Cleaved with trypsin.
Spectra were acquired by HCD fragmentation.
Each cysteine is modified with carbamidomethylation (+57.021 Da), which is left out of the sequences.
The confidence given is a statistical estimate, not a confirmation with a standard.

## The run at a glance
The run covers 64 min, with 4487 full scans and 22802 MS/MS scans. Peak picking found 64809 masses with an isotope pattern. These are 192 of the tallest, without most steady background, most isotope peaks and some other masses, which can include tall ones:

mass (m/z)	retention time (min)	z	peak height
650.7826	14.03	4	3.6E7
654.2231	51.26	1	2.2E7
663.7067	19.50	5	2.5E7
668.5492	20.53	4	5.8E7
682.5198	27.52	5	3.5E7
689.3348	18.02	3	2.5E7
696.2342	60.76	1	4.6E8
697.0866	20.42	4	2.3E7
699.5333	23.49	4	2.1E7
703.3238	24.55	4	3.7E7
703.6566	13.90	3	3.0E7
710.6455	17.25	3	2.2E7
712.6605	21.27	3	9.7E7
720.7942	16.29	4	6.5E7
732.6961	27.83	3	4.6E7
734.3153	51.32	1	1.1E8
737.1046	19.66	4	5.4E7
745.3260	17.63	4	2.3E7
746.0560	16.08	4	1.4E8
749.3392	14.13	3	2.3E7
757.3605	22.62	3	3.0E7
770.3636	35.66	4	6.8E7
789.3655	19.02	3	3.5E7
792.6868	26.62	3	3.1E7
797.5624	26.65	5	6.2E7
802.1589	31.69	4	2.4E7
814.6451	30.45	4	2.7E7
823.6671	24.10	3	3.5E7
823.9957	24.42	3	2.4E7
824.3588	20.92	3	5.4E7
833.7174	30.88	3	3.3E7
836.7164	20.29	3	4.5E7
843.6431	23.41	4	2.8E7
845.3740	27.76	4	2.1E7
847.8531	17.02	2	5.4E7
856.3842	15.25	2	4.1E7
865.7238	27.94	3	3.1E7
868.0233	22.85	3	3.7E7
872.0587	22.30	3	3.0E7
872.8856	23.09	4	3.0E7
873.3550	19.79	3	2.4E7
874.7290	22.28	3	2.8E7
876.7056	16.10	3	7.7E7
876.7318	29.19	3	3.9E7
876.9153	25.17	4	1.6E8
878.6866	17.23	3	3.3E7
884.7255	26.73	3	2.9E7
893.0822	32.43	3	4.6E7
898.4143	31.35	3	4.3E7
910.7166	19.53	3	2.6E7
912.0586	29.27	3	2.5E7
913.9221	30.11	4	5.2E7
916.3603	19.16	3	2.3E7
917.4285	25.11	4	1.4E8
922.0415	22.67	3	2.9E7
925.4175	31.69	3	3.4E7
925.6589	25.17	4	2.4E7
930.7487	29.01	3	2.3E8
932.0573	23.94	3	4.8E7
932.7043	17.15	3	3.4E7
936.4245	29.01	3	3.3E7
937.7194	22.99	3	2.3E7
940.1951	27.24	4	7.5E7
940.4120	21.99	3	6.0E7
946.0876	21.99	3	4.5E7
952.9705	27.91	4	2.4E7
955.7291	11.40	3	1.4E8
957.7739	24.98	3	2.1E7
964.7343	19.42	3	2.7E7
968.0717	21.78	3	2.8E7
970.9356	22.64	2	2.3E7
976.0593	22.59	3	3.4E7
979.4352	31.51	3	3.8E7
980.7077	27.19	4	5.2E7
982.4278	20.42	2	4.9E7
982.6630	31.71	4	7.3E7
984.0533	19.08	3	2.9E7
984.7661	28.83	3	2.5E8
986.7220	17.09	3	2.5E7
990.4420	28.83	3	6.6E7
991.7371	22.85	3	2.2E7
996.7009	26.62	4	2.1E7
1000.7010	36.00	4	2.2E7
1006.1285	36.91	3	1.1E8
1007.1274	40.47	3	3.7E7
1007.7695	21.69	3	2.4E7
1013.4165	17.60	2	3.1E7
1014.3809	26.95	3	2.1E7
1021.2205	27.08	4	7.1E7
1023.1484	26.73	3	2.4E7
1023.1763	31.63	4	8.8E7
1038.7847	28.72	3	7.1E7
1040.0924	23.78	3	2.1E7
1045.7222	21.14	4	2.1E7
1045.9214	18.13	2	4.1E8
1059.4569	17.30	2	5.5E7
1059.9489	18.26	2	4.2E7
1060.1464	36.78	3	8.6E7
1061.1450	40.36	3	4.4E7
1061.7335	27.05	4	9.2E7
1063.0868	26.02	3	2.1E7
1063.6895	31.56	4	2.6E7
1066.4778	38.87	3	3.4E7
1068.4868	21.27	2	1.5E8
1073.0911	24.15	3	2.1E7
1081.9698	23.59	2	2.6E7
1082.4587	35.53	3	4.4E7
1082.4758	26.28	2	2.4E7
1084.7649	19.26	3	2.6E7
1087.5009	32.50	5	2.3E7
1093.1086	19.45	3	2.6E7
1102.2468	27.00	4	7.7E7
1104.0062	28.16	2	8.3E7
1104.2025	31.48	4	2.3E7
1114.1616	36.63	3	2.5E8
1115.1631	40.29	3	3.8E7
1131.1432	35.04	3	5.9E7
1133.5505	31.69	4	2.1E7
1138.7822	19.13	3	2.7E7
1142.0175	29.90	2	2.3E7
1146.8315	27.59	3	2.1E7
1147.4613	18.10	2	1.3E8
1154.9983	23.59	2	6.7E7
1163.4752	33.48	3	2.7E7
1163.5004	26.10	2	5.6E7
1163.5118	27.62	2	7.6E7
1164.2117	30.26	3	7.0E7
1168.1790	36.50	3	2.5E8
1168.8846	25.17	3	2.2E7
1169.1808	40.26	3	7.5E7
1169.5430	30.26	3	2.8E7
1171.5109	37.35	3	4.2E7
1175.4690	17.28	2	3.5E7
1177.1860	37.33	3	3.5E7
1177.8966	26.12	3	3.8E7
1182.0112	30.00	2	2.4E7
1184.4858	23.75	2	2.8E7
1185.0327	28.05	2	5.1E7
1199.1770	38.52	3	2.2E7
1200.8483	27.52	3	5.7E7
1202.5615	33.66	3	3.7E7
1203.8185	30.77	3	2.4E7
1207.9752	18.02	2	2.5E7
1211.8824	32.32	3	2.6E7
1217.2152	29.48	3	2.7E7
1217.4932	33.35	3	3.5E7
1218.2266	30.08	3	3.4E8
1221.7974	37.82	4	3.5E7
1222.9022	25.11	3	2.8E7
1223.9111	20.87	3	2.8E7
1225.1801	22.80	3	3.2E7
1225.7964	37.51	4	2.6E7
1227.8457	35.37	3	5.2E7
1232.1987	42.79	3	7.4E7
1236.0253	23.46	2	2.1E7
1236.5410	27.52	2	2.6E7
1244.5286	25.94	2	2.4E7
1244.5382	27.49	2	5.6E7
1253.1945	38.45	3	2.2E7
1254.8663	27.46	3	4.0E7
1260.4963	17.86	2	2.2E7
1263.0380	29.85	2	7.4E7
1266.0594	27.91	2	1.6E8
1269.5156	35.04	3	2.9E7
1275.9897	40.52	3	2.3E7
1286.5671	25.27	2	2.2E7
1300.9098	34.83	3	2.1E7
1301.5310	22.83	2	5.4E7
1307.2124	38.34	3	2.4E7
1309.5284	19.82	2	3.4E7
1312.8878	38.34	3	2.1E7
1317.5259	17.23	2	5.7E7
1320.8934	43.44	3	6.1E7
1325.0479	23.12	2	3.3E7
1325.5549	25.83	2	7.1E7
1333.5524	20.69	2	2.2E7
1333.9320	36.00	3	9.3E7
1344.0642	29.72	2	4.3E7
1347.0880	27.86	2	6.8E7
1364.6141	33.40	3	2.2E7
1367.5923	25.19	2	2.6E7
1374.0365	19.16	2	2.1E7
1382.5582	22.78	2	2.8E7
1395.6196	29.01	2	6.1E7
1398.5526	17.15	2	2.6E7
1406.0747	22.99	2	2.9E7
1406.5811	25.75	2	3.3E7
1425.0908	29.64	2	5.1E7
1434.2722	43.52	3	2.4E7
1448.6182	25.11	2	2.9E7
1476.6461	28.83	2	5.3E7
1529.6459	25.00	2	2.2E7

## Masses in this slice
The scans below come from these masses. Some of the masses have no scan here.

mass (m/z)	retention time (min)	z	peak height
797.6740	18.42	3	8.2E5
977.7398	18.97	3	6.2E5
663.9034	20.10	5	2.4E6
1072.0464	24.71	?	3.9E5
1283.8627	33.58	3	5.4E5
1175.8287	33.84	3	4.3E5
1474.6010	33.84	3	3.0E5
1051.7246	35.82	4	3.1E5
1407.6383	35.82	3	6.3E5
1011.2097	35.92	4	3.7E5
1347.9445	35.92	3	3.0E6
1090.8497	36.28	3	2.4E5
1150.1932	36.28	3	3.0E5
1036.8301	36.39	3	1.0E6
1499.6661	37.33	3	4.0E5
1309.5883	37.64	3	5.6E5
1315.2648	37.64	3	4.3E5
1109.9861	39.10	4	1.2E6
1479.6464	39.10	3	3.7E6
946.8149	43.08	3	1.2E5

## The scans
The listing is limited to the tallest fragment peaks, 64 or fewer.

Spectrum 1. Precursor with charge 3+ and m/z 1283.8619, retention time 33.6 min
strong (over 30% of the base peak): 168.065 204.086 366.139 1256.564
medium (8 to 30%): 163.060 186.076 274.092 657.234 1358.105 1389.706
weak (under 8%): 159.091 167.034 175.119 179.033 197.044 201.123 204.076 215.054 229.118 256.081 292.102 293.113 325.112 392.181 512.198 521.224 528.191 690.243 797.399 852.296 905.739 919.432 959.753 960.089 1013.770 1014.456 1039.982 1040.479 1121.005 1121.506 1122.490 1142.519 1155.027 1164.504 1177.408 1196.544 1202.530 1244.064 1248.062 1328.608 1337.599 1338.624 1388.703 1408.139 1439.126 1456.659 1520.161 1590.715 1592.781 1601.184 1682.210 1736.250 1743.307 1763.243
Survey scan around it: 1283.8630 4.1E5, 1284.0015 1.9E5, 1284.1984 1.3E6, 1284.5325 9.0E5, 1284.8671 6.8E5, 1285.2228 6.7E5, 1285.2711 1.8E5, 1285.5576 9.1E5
Candidate peptides:
* DLYEYSWVQGPLHSNETDR carrying about 1541 Da of N-glycan of unsettled composition - 0.90
Interpreted peaks:
* 159.091 = imm. W
* 168.065 = HexNAc-2H2O oxonium
* 175.119 = y1
* 186.076 = HexNAc-H2O oxonium
* 201.123 = a2
* 204.086 = HexNAc oxonium
* 229.118 = b2
* 293.113 = internal YE
* 366.139 = HexHexNAc oxonium
* 392.181 = b3
* 521.224 = b4
* 528.191 = Hex2HexNAc oxonium
* 905.739 = Y2^3+
* 959.753 = Y3^3+
* 960.089 = Y3^3+ iso1
* 1013.770 = Y4^3+
* 1155.027 = Y0^2+
* 1256.564 = Y1^2+
* 1358.105 = Y2^2+
* 1439.126 = Y3^2+
* 1520.161 = Y4^2+
* 1601.184 = Y5^2+

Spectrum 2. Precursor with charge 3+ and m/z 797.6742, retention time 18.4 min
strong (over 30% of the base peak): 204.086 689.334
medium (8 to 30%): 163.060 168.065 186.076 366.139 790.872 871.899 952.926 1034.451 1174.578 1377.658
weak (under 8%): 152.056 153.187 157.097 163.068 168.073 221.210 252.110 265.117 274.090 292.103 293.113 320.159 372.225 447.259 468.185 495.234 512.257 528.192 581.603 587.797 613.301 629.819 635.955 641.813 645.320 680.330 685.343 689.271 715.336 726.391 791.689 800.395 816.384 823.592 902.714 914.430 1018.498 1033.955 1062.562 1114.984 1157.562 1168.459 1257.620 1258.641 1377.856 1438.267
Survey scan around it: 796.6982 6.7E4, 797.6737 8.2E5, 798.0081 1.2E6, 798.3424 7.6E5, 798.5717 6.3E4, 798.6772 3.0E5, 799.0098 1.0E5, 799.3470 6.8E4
Candidate peptides:
* GVYELTHNNK with an N-glycan of about 1216 Da, composition not settled - 0.90
Interpreted peaks:
* 157.097 = b2
* 168.065 = HexNAc-2H2O oxonium
* 186.076 = HexNAc-H2O oxonium
* 204.086 = HexNAc oxonium
* 252.110 = internal HN
* 265.117 = internal YE-CO
* 293.113 = internal YE
* 320.159 = b3
* 366.139 = HexHexNAc oxonium
* 495.234 = y4-NH3
* 512.257 = y4
* 528.192 = Hex2HexNAc oxonium
* 581.603 = Y3^3+
* 587.797 = Y0^2+
* 613.301 = y5
* 645.320 = b6-H2O
* 689.334 = Y1^2+
* 726.391 = y6
* 790.872 = Y2^2+
* 800.395 = b7
* 871.899 = Y3^2+
* 914.430 = b8
* 952.926 = Y4^2+
* 1018.498 = y8
* 1033.955 = Y5^2+
* 1034.451 = Y5^2+ iso1
* 1174.578 = Y0
* 1377.658 = Y1

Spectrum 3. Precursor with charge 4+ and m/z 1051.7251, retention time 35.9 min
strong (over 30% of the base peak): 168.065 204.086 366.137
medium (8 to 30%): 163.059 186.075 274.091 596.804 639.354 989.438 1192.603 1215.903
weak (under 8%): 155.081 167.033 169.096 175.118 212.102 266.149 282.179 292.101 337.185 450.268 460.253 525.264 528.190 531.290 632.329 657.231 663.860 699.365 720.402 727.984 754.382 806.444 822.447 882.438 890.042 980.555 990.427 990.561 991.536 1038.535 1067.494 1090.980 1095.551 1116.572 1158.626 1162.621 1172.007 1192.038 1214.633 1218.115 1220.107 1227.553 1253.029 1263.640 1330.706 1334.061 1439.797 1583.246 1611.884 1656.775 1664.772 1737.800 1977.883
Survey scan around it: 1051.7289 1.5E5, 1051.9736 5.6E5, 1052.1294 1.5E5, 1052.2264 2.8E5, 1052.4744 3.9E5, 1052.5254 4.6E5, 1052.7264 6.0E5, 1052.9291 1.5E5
Candidate peptides: no reliable match

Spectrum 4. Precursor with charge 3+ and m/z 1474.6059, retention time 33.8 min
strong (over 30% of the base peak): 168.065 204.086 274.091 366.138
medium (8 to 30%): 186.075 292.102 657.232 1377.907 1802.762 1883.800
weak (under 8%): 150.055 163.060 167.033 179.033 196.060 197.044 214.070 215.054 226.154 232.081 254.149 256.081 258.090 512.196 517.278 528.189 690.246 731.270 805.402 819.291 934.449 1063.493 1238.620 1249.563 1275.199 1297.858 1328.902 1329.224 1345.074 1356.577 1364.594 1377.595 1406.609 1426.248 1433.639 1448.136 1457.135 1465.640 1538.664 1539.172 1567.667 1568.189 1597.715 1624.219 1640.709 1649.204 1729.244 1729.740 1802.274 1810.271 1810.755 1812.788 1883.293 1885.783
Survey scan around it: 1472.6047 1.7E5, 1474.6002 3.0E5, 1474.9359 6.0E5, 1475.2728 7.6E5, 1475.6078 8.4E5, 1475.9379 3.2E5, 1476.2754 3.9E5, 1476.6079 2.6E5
Candidate peptides: unknown

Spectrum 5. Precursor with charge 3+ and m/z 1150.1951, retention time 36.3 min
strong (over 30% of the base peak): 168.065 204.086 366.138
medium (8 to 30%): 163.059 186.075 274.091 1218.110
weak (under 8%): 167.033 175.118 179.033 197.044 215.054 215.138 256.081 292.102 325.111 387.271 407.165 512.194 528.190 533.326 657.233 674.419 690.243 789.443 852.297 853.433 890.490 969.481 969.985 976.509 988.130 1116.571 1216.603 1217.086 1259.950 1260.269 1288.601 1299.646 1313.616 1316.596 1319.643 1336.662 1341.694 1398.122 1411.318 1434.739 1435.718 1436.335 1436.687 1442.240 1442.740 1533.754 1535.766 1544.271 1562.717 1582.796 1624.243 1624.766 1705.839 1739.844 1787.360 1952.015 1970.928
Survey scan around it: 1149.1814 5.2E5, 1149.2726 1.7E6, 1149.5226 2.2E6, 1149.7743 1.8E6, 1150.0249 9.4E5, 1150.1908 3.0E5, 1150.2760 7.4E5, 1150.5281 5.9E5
Candidate peptides:
* LDAPTNLQFVNETDSTVLVR carrying about 1216 Da of N-glycan of unsettled composition - 0.90
Interpreted peaks:
* 168.065 = HexNAc-2H2O oxonium
* 175.118 = y1
* 186.075 = HexNAc-H2O oxonium
* 204.086 = HexNAc oxonium
* 366.138 = HexHexNAc oxonium
* 387.271 = y3
* 528.190 = Hex2HexNAc oxonium
* 674.419 = y6
* 789.443 = y7
* 853.433 = b8
* 890.490 = y8
* 988.130 = Y4^3+
* 1218.110 = Y1^2+
* 1319.643 = Y2^2+
* 1562.717 = Y5^2+

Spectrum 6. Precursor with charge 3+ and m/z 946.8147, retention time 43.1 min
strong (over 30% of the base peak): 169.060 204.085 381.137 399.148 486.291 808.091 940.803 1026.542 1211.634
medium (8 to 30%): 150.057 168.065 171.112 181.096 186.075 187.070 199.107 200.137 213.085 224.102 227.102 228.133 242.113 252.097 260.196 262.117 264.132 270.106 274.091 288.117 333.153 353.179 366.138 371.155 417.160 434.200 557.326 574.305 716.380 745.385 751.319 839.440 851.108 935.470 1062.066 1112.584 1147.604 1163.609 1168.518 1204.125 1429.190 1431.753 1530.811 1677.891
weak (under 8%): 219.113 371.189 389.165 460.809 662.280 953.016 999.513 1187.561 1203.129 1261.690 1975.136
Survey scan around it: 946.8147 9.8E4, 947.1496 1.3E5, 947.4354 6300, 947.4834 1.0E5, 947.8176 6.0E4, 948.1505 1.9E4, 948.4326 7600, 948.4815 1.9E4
Candidate peptides:
* EGTEPTTAFNLFVGNLNFNKSAPELK - 0.99
Interpreted peaks:
* 169.060 = b2-H2O
* 171.112 = internal PT-CO
* 181.096 = internal PT-H2O
* 187.070 = b2
* 199.107 = internal PT
* 200.137 = internal NL-CO
* 219.113 = internal AF
* 227.102 = internal EP
* 228.133 = internal NL
* 260.196 = y2
* 262.117 = internal FN
* 270.106 = b3-H2O
* 288.117 = b3
* 333.153 = internal AFN
* 371.189 = internal PTTA
* 389.165 = a4
* 399.148 = b4-H2O
* 417.160 = b4
* 434.200 = internal TAFN
* 486.291 = y4
* 557.326 = y5
* 574.305 = y10^2+
* 716.380 = y13^2+
* 839.440 = y15^2+
* 851.108 = y23^3+
* 940.803 = precursor-H2O^3+
* 953.016 = y17^2+
* 1026.542 = y18^2+
* 1062.066 = y19^2+
* 1112.584 = y20^2+
* 1147.604 = y10
* 1203.129 = y22-NH3^2+
* 1211.634 = y22^2+
* 1431.753 = y13
* 1530.811 = y14
* 1677.891 = y15

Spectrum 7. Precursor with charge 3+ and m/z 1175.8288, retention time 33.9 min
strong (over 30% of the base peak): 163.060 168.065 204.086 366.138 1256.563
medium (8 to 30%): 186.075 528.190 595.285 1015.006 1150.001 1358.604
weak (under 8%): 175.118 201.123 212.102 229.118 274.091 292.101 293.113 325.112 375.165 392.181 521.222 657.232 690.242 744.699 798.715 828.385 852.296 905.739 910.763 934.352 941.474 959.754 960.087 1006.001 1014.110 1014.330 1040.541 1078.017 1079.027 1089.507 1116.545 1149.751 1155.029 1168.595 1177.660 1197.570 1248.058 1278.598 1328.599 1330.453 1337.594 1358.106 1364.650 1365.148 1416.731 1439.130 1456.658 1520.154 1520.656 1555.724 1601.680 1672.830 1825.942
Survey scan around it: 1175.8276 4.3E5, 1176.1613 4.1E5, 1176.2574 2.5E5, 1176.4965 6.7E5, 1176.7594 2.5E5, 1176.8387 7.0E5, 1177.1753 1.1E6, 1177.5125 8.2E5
Candidate peptides:
* DLYEYSWVQGPLHSNETDR plus an N-glycan near 1216 Da; its composition is open - 0.90
Interpreted peaks:
* 168.065 = HexNAc-2H2O oxonium
* 175.118 = y1
* 186.075 = HexNAc-H2O oxonium
* 201.123 = a2
* 204.086 = HexNAc oxonium
* 229.118 = b2
* 293.113 = internal YE
* 366.138 = HexHexNAc oxonium
* 392.181 = b3
* 521.222 = b4
* 528.190 = Hex2HexNAc oxonium
* 905.739 = Y2^3+
* 959.754 = Y3^3+
* 960.087 = Y3^3+ iso1
* 1155.029 = Y0^2+
* 1256.563 = Y1^2+
* 1358.106 = Y2^2+
* 1358.604 = Y2^2+ iso1
* 1439.130 = Y3^2+
* 1520.154 = Y4^2+
* 1520.656 = Y4^2+ iso1

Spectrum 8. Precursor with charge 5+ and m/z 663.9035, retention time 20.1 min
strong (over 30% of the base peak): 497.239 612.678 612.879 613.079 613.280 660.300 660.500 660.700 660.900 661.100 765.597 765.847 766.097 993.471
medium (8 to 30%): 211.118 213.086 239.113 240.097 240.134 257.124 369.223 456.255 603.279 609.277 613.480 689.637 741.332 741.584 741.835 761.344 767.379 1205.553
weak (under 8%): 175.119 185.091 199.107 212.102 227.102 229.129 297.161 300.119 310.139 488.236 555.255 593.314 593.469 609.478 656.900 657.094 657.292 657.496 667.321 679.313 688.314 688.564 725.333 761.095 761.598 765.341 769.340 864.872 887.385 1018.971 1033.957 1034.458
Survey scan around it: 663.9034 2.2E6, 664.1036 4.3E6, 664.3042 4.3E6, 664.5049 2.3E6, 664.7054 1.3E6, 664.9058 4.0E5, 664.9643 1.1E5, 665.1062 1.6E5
Candidate peptides:
* QQPPN[Deamidated]SFSQQHSETQGAEKPDPESSHSPPR - 0.75
* QQPPNSFSQQHSETQ[Deamidated]GAEKPDPESSHSPPR - 0.05
The doubt is over which residue is modified.
Interpreted peaks for the leading candidate:
* 175.119 = y1
* 229.129 = a2
* 239.113 = b2-H2O
* 240.097 = b2-NH3
* 257.124 = b2
* 297.161 = y5^2+
* 300.119 = internal PN[Deamidated]S
* 310.139 = internal PPN[Deamidated]
* 369.223 = y3
* 456.255 = y4
* 488.236 = y13^3+
* 497.239 = y9^2+
* 593.314 = y5
* 603.279 = y11^2+
* 612.678 = y28^5+
* 612.879 = y28^5+ iso1
* 613.079 = y28^5+ iso2
* 613.280 = y28^5+ iso3
* 660.300 = precursor-H2O^5+
* 660.500 = precursor-NH3^5+
* 660.700 = precursor-NH3^5+ iso1
* 660.900 = precursor-NH3^5+ iso2
* 661.100 = precursor-NH3^5+ iso3
* 667.321 = y12^2+
* 679.313 = y19^3+
* 767.379 = y7
* 887.385 = b8
* 993.471 = y9
* 1205.553 = y11

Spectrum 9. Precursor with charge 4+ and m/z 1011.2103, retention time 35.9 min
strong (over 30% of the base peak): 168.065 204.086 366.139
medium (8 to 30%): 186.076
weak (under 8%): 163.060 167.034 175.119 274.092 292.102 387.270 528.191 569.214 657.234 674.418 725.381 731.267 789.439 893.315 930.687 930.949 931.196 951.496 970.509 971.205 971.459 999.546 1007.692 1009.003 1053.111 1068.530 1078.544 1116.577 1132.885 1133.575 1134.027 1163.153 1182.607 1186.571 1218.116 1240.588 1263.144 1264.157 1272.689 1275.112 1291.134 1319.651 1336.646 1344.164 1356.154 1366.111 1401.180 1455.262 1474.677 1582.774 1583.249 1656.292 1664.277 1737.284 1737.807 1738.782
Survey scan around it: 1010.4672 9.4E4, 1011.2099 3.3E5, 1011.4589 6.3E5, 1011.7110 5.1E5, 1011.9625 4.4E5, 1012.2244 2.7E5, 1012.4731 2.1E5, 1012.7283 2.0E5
Candidate peptides:
* LDAPTNLQFVNETDSTVLVR with an N-glycan of about 1810 Da, composition not settled - 0.90
Interpreted peaks:
* 168.065 = HexNAc-2H2O oxonium
* 175.119 = y1
* 186.076 = HexNAc-H2O oxonium
* 204.086 = HexNAc oxonium
* 366.139 = HexHexNAc oxonium
* 387.270 = y3
* 528.191 = Hex2HexNAc oxonium
* 674.418 = y6
* 725.381 = b7
* 789.439 = y7
* 1116.577 = Y0^2+
* 1133.575 = y10
* 1218.116 = Y1^2+
* 1291.134 = Y1+Fuc^2+
* 1319.651 = Y2^2+

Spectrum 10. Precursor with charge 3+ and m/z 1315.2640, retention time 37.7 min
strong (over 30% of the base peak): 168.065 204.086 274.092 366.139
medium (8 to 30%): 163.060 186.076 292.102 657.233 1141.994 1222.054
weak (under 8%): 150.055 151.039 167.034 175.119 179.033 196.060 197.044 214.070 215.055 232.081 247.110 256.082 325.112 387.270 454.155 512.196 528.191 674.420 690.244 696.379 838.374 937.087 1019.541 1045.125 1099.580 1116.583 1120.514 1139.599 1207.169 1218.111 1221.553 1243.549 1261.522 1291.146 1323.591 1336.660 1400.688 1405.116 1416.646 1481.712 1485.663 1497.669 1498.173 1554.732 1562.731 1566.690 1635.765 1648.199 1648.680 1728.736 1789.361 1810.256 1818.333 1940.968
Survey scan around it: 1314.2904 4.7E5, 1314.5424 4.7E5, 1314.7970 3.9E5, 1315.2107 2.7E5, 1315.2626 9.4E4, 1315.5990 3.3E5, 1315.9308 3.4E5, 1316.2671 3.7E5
Candidate peptides:
* LDAPTNLQFVNETDSTVLVR with an N-glycan of about 1712 Da, composition not settled - 0.90
Interpreted peaks:
* 168.065 = HexNAc-2H2O oxonium
* 175.119 = y1
* 186.076 = HexNAc-H2O oxonium
* 204.086 = HexNAc oxonium
* 366.139 = HexHexNAc oxonium
* 387.270 = y3
* 512.196 = HexHexNAcFuc oxonium
* 528.191 = Hex2HexNAc oxonium
* 674.420 = y6
* 1019.541 = y9
* 1099.580 = b10
* 1116.583 = Y0^2+
* 1218.111 = Y1^2+
* 1291.146 = Y1+Fuc^2+
* 1400.688 = Y3^2+
* 1481.712 = Y4^2+
* 1562.731 = Y5^2+
* 1940.968 = b18-H2O

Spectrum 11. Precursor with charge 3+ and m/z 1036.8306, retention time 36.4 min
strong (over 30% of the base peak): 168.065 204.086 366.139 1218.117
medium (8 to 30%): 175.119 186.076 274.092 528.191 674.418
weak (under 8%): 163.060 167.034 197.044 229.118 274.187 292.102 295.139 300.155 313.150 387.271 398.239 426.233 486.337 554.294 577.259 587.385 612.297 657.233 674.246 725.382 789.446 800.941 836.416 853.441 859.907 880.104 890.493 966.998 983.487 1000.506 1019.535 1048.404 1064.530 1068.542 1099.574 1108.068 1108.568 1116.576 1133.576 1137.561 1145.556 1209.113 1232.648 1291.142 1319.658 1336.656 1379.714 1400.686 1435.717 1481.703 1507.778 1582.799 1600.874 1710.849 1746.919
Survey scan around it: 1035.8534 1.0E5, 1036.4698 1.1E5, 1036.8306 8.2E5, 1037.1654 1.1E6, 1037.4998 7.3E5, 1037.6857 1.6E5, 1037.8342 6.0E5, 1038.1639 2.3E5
Candidate peptides:
* LDAPTNLQFVNETDSTVLVR, glycosylated (about 876 Da of glycan, composition uncertain) - 0.90
Interpreted peaks:
* 168.065 = HexNAc-2H2O oxonium
* 175.119 = y1
* 186.076 = HexNAc-H2O oxonium
* 204.086 = HexNAc oxonium
* 229.118 = b2
* 274.187 = y2
* 295.139 = internal PTN-H2O
* 300.155 = b3
* 313.150 = internal PTN
* 366.139 = HexHexNAc oxonium
* 387.271 = y3
* 426.233 = internal PTNL
* 486.337 = y4
* 528.191 = Hex2HexNAc oxonium
* 554.294 = internal PTNLQ
* 587.385 = y5
* 612.297 = b6
* 674.418 = y6
* 725.382 = b7
* 789.446 = y7
* 836.416 = b8-NH3
* 853.441 = b8
* 880.104 = Y2^3+
* 890.493 = y8
* 966.998 = y17^2+
* 983.487 = b9-NH3
* 1000.506 = b9
* 1019.535 = y9
* 1099.574 = b10
* 1116.576 = Y0^2+
* 1133.576 = y10
* 1218.117 = Y1^2+
* 1232.648 = y11
* 1291.142 = Y1+Fuc^2+
* 1319.658 = Y2^2+
* 1379.714 = y12
* 1400.686 = Y3^2+
* 1481.703 = Y4^2+
* 1507.778 = y13

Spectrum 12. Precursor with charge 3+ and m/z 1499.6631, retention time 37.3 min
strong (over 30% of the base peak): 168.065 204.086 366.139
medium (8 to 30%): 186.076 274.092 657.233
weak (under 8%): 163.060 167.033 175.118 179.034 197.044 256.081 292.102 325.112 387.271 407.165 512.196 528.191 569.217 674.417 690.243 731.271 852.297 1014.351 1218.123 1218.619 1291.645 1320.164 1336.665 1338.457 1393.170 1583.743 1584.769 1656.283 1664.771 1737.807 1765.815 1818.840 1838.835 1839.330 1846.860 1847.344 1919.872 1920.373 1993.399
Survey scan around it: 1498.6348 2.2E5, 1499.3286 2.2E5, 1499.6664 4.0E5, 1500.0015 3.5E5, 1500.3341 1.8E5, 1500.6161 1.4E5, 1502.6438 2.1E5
Candidate peptides: unassigned

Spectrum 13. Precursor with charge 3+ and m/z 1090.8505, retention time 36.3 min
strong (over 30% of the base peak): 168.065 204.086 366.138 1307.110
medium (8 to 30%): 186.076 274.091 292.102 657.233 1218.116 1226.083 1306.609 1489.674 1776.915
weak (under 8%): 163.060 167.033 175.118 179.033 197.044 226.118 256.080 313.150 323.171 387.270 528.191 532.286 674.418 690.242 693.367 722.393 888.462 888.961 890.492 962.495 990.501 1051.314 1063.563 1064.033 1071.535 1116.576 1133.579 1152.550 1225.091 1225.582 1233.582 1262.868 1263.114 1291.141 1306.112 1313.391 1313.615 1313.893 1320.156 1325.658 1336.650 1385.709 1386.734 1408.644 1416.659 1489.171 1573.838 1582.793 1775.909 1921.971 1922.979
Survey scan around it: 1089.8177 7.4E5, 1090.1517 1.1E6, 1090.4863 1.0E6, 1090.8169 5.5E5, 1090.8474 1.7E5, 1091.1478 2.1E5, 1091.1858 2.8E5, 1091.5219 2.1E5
Candidate peptides:
* LDAPTNLQFVNETDSTVLVR plus an N-glycan near 1038 Da; its composition is open - 0.90
Interpreted peaks:
* 168.065 = HexNAc-2H2O oxonium
* 175.118 = y1
* 186.076 = HexNAc-H2O oxonium
* 204.086 = HexNAc oxonium
* 313.150 = internal PTN
* 366.138 = HexHexNAc oxonium
* 387.270 = y3
* 528.191 = Hex2HexNAc oxonium
* 674.418 = y6
* 890.492 = y8
* 1116.576 = Y0^2+
* 1133.579 = y10
* 1218.116 = Y1^2+
* 1291.141 = Y1+Fuc^2+

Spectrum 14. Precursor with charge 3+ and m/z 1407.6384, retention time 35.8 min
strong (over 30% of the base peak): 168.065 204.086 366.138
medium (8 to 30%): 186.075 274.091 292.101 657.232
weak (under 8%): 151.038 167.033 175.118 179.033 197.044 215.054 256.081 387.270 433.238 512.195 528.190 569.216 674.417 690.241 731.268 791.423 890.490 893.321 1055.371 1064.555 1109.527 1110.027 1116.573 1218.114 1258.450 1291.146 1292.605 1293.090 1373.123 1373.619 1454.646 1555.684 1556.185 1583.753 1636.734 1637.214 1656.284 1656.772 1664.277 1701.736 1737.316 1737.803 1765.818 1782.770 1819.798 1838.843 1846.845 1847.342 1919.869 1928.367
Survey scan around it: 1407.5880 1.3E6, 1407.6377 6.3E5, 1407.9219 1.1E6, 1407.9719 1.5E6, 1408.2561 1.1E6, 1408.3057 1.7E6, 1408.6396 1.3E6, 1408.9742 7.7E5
Candidate peptides: unassigned

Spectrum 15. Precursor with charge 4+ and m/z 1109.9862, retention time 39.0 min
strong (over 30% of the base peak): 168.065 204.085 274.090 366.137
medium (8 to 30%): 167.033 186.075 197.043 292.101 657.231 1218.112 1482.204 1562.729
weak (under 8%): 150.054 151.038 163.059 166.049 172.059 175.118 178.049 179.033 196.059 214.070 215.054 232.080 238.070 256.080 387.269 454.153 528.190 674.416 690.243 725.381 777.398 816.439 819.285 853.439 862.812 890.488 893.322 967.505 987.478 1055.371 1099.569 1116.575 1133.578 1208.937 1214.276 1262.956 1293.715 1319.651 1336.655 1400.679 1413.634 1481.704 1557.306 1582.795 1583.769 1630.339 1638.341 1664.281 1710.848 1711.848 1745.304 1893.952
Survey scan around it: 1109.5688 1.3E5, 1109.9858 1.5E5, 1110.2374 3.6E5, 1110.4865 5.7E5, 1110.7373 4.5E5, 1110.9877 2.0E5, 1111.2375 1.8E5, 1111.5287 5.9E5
Candidate peptides:
* LDAPTNLQFVN[Glycan:HexNAc4Hex5NeuAc2]ETDSTVLVR - 0.90
Interpreted peaks:
* 168.065 = HexNAc-2H2O oxonium
* 175.118 = y1
* 186.075 = HexNAc-H2O oxonium
* 204.085 = HexNAc oxonium
* 274.090 = NeuAc-H2O oxonium
* 292.101 = NeuAc oxonium
* 366.137 = HexHexNAc oxonium
* 387.269 = y3
* 528.190 = Hex2HexNAc oxonium
* 657.231 = HexHexNAcNeuAc oxonium
* 674.416 = y6
* 725.381 = b7
* 853.439 = b8
* 890.488 = y8
* 1099.569 = b10
* 1133.578 = y10
* 1218.112 = Y1^2+
* 1319.651 = Y2^2+
* 1400.679 = Y3^2+
* 1481.704 = Y4^2+
* 1482.204 = Y4^2+ iso1
* 1562.729 = Y5^2+

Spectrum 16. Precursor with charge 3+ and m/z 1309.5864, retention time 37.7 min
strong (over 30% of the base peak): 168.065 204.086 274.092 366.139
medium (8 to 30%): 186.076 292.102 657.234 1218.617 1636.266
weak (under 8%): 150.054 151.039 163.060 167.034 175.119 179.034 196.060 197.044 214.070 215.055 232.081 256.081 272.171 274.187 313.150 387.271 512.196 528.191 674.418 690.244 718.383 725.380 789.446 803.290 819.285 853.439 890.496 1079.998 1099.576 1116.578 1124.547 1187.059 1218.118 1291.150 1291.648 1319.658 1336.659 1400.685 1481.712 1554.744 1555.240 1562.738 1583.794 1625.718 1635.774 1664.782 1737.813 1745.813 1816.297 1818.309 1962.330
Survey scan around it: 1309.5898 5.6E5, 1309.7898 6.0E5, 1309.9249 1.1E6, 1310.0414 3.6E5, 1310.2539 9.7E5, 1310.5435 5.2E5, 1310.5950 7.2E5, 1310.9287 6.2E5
Candidate peptides:
* LDAPTNLQFVN[Glycan:HexNAc3Hex4Fuc1NeuAc1]ETDSTVLVR - 0.90
Interpreted peaks:
* 168.065 = HexNAc-2H2O oxonium
* 175.119 = y1
* 186.076 = HexNAc-H2O oxonium
* 204.086 = HexNAc oxonium
* 274.092 = NeuAc-H2O oxonium
* 274.187 = y2
* 292.102 = NeuAc oxonium
* 313.150 = internal PTN
* 366.139 = HexHexNAc oxonium
* 387.271 = y3
* 512.196 = HexHexNAcFuc oxonium
* 528.191 = Hex2HexNAc oxonium
* 657.234 = HexHexNAcNeuAc oxonium
* 674.418 = y6
* 725.380 = b7
* 789.446 = y7
* 853.439 = b8
* 890.496 = y8
* 1099.576 = b10
* 1116.578 = Y0^2+
* 1218.118 = Y1^2+
* 1218.617 = Y1^2+ iso1
* 1291.150 = Y1+Fuc^2+
* 1291.648 = Y1+Fuc^2+ iso1
* 1319.658 = Y2^2+
* 1400.685 = Y3^2+
* 1481.712 = Y4^2+
* 1562.738 = Y5^2+

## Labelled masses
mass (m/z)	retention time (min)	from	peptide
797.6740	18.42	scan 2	GVYELTHNNK, glycosylated (about 1216 Da of glycan, composition uncertain)
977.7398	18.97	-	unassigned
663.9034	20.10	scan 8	QQPPN[Deamidated]SFSQQHSETQGAEKPDPESSHSPPR (uncertain)
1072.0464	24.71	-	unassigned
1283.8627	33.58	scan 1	DLYEYSWVQGPLHSNETDR carrying about 1541 Da of N-glycan of unsettled composition
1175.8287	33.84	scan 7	DLYEYSWVQGPLHSNETDR plus an N-glycan near 1216 Da; its composition is open
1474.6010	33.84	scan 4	unassigned
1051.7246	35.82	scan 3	unassigned
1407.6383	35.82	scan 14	unassigned
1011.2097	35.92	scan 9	LDAPTNLQFVNETDSTVLVR with an N-glycan of about 1810 Da, composition not settled
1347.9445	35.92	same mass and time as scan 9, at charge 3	LDAPTNLQFVNETDSTVLVR carrying about 1810 Da of N-glycan of unsettled composition
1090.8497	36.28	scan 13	LDAPTNLQFVNETDSTVLVR with an N-glycan of about 1038 Da, composition not settled
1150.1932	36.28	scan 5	LDAPTNLQFVNETDSTVLVR carrying about 1216 Da of N-glycan of unsettled composition
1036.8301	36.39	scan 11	LDAPTNLQFVNETDSTVLVR with an N-glycan of about 876 Da, composition not settled
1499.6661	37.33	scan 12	unassigned
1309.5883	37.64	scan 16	LDAPTNLQFVN[Glycan:HexNAc3Hex4Fuc1NeuAc1]ETDSTVLVR
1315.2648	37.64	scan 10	LDAPTNLQFVNETDSTVLVR, glycosylated (about 1712 Da of glycan, composition uncertain)
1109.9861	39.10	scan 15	LDAPTNLQFVN[Glycan:HexNAc4Hex5NeuAc2]ETDSTVLVR
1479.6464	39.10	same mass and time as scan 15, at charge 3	LDAPTNLQFVN[Glycan:HexNAc4Hex5NeuAc2]ETDSTVLVR
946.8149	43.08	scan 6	EGTEPTTAFNLFVGNLNFNKSAPELK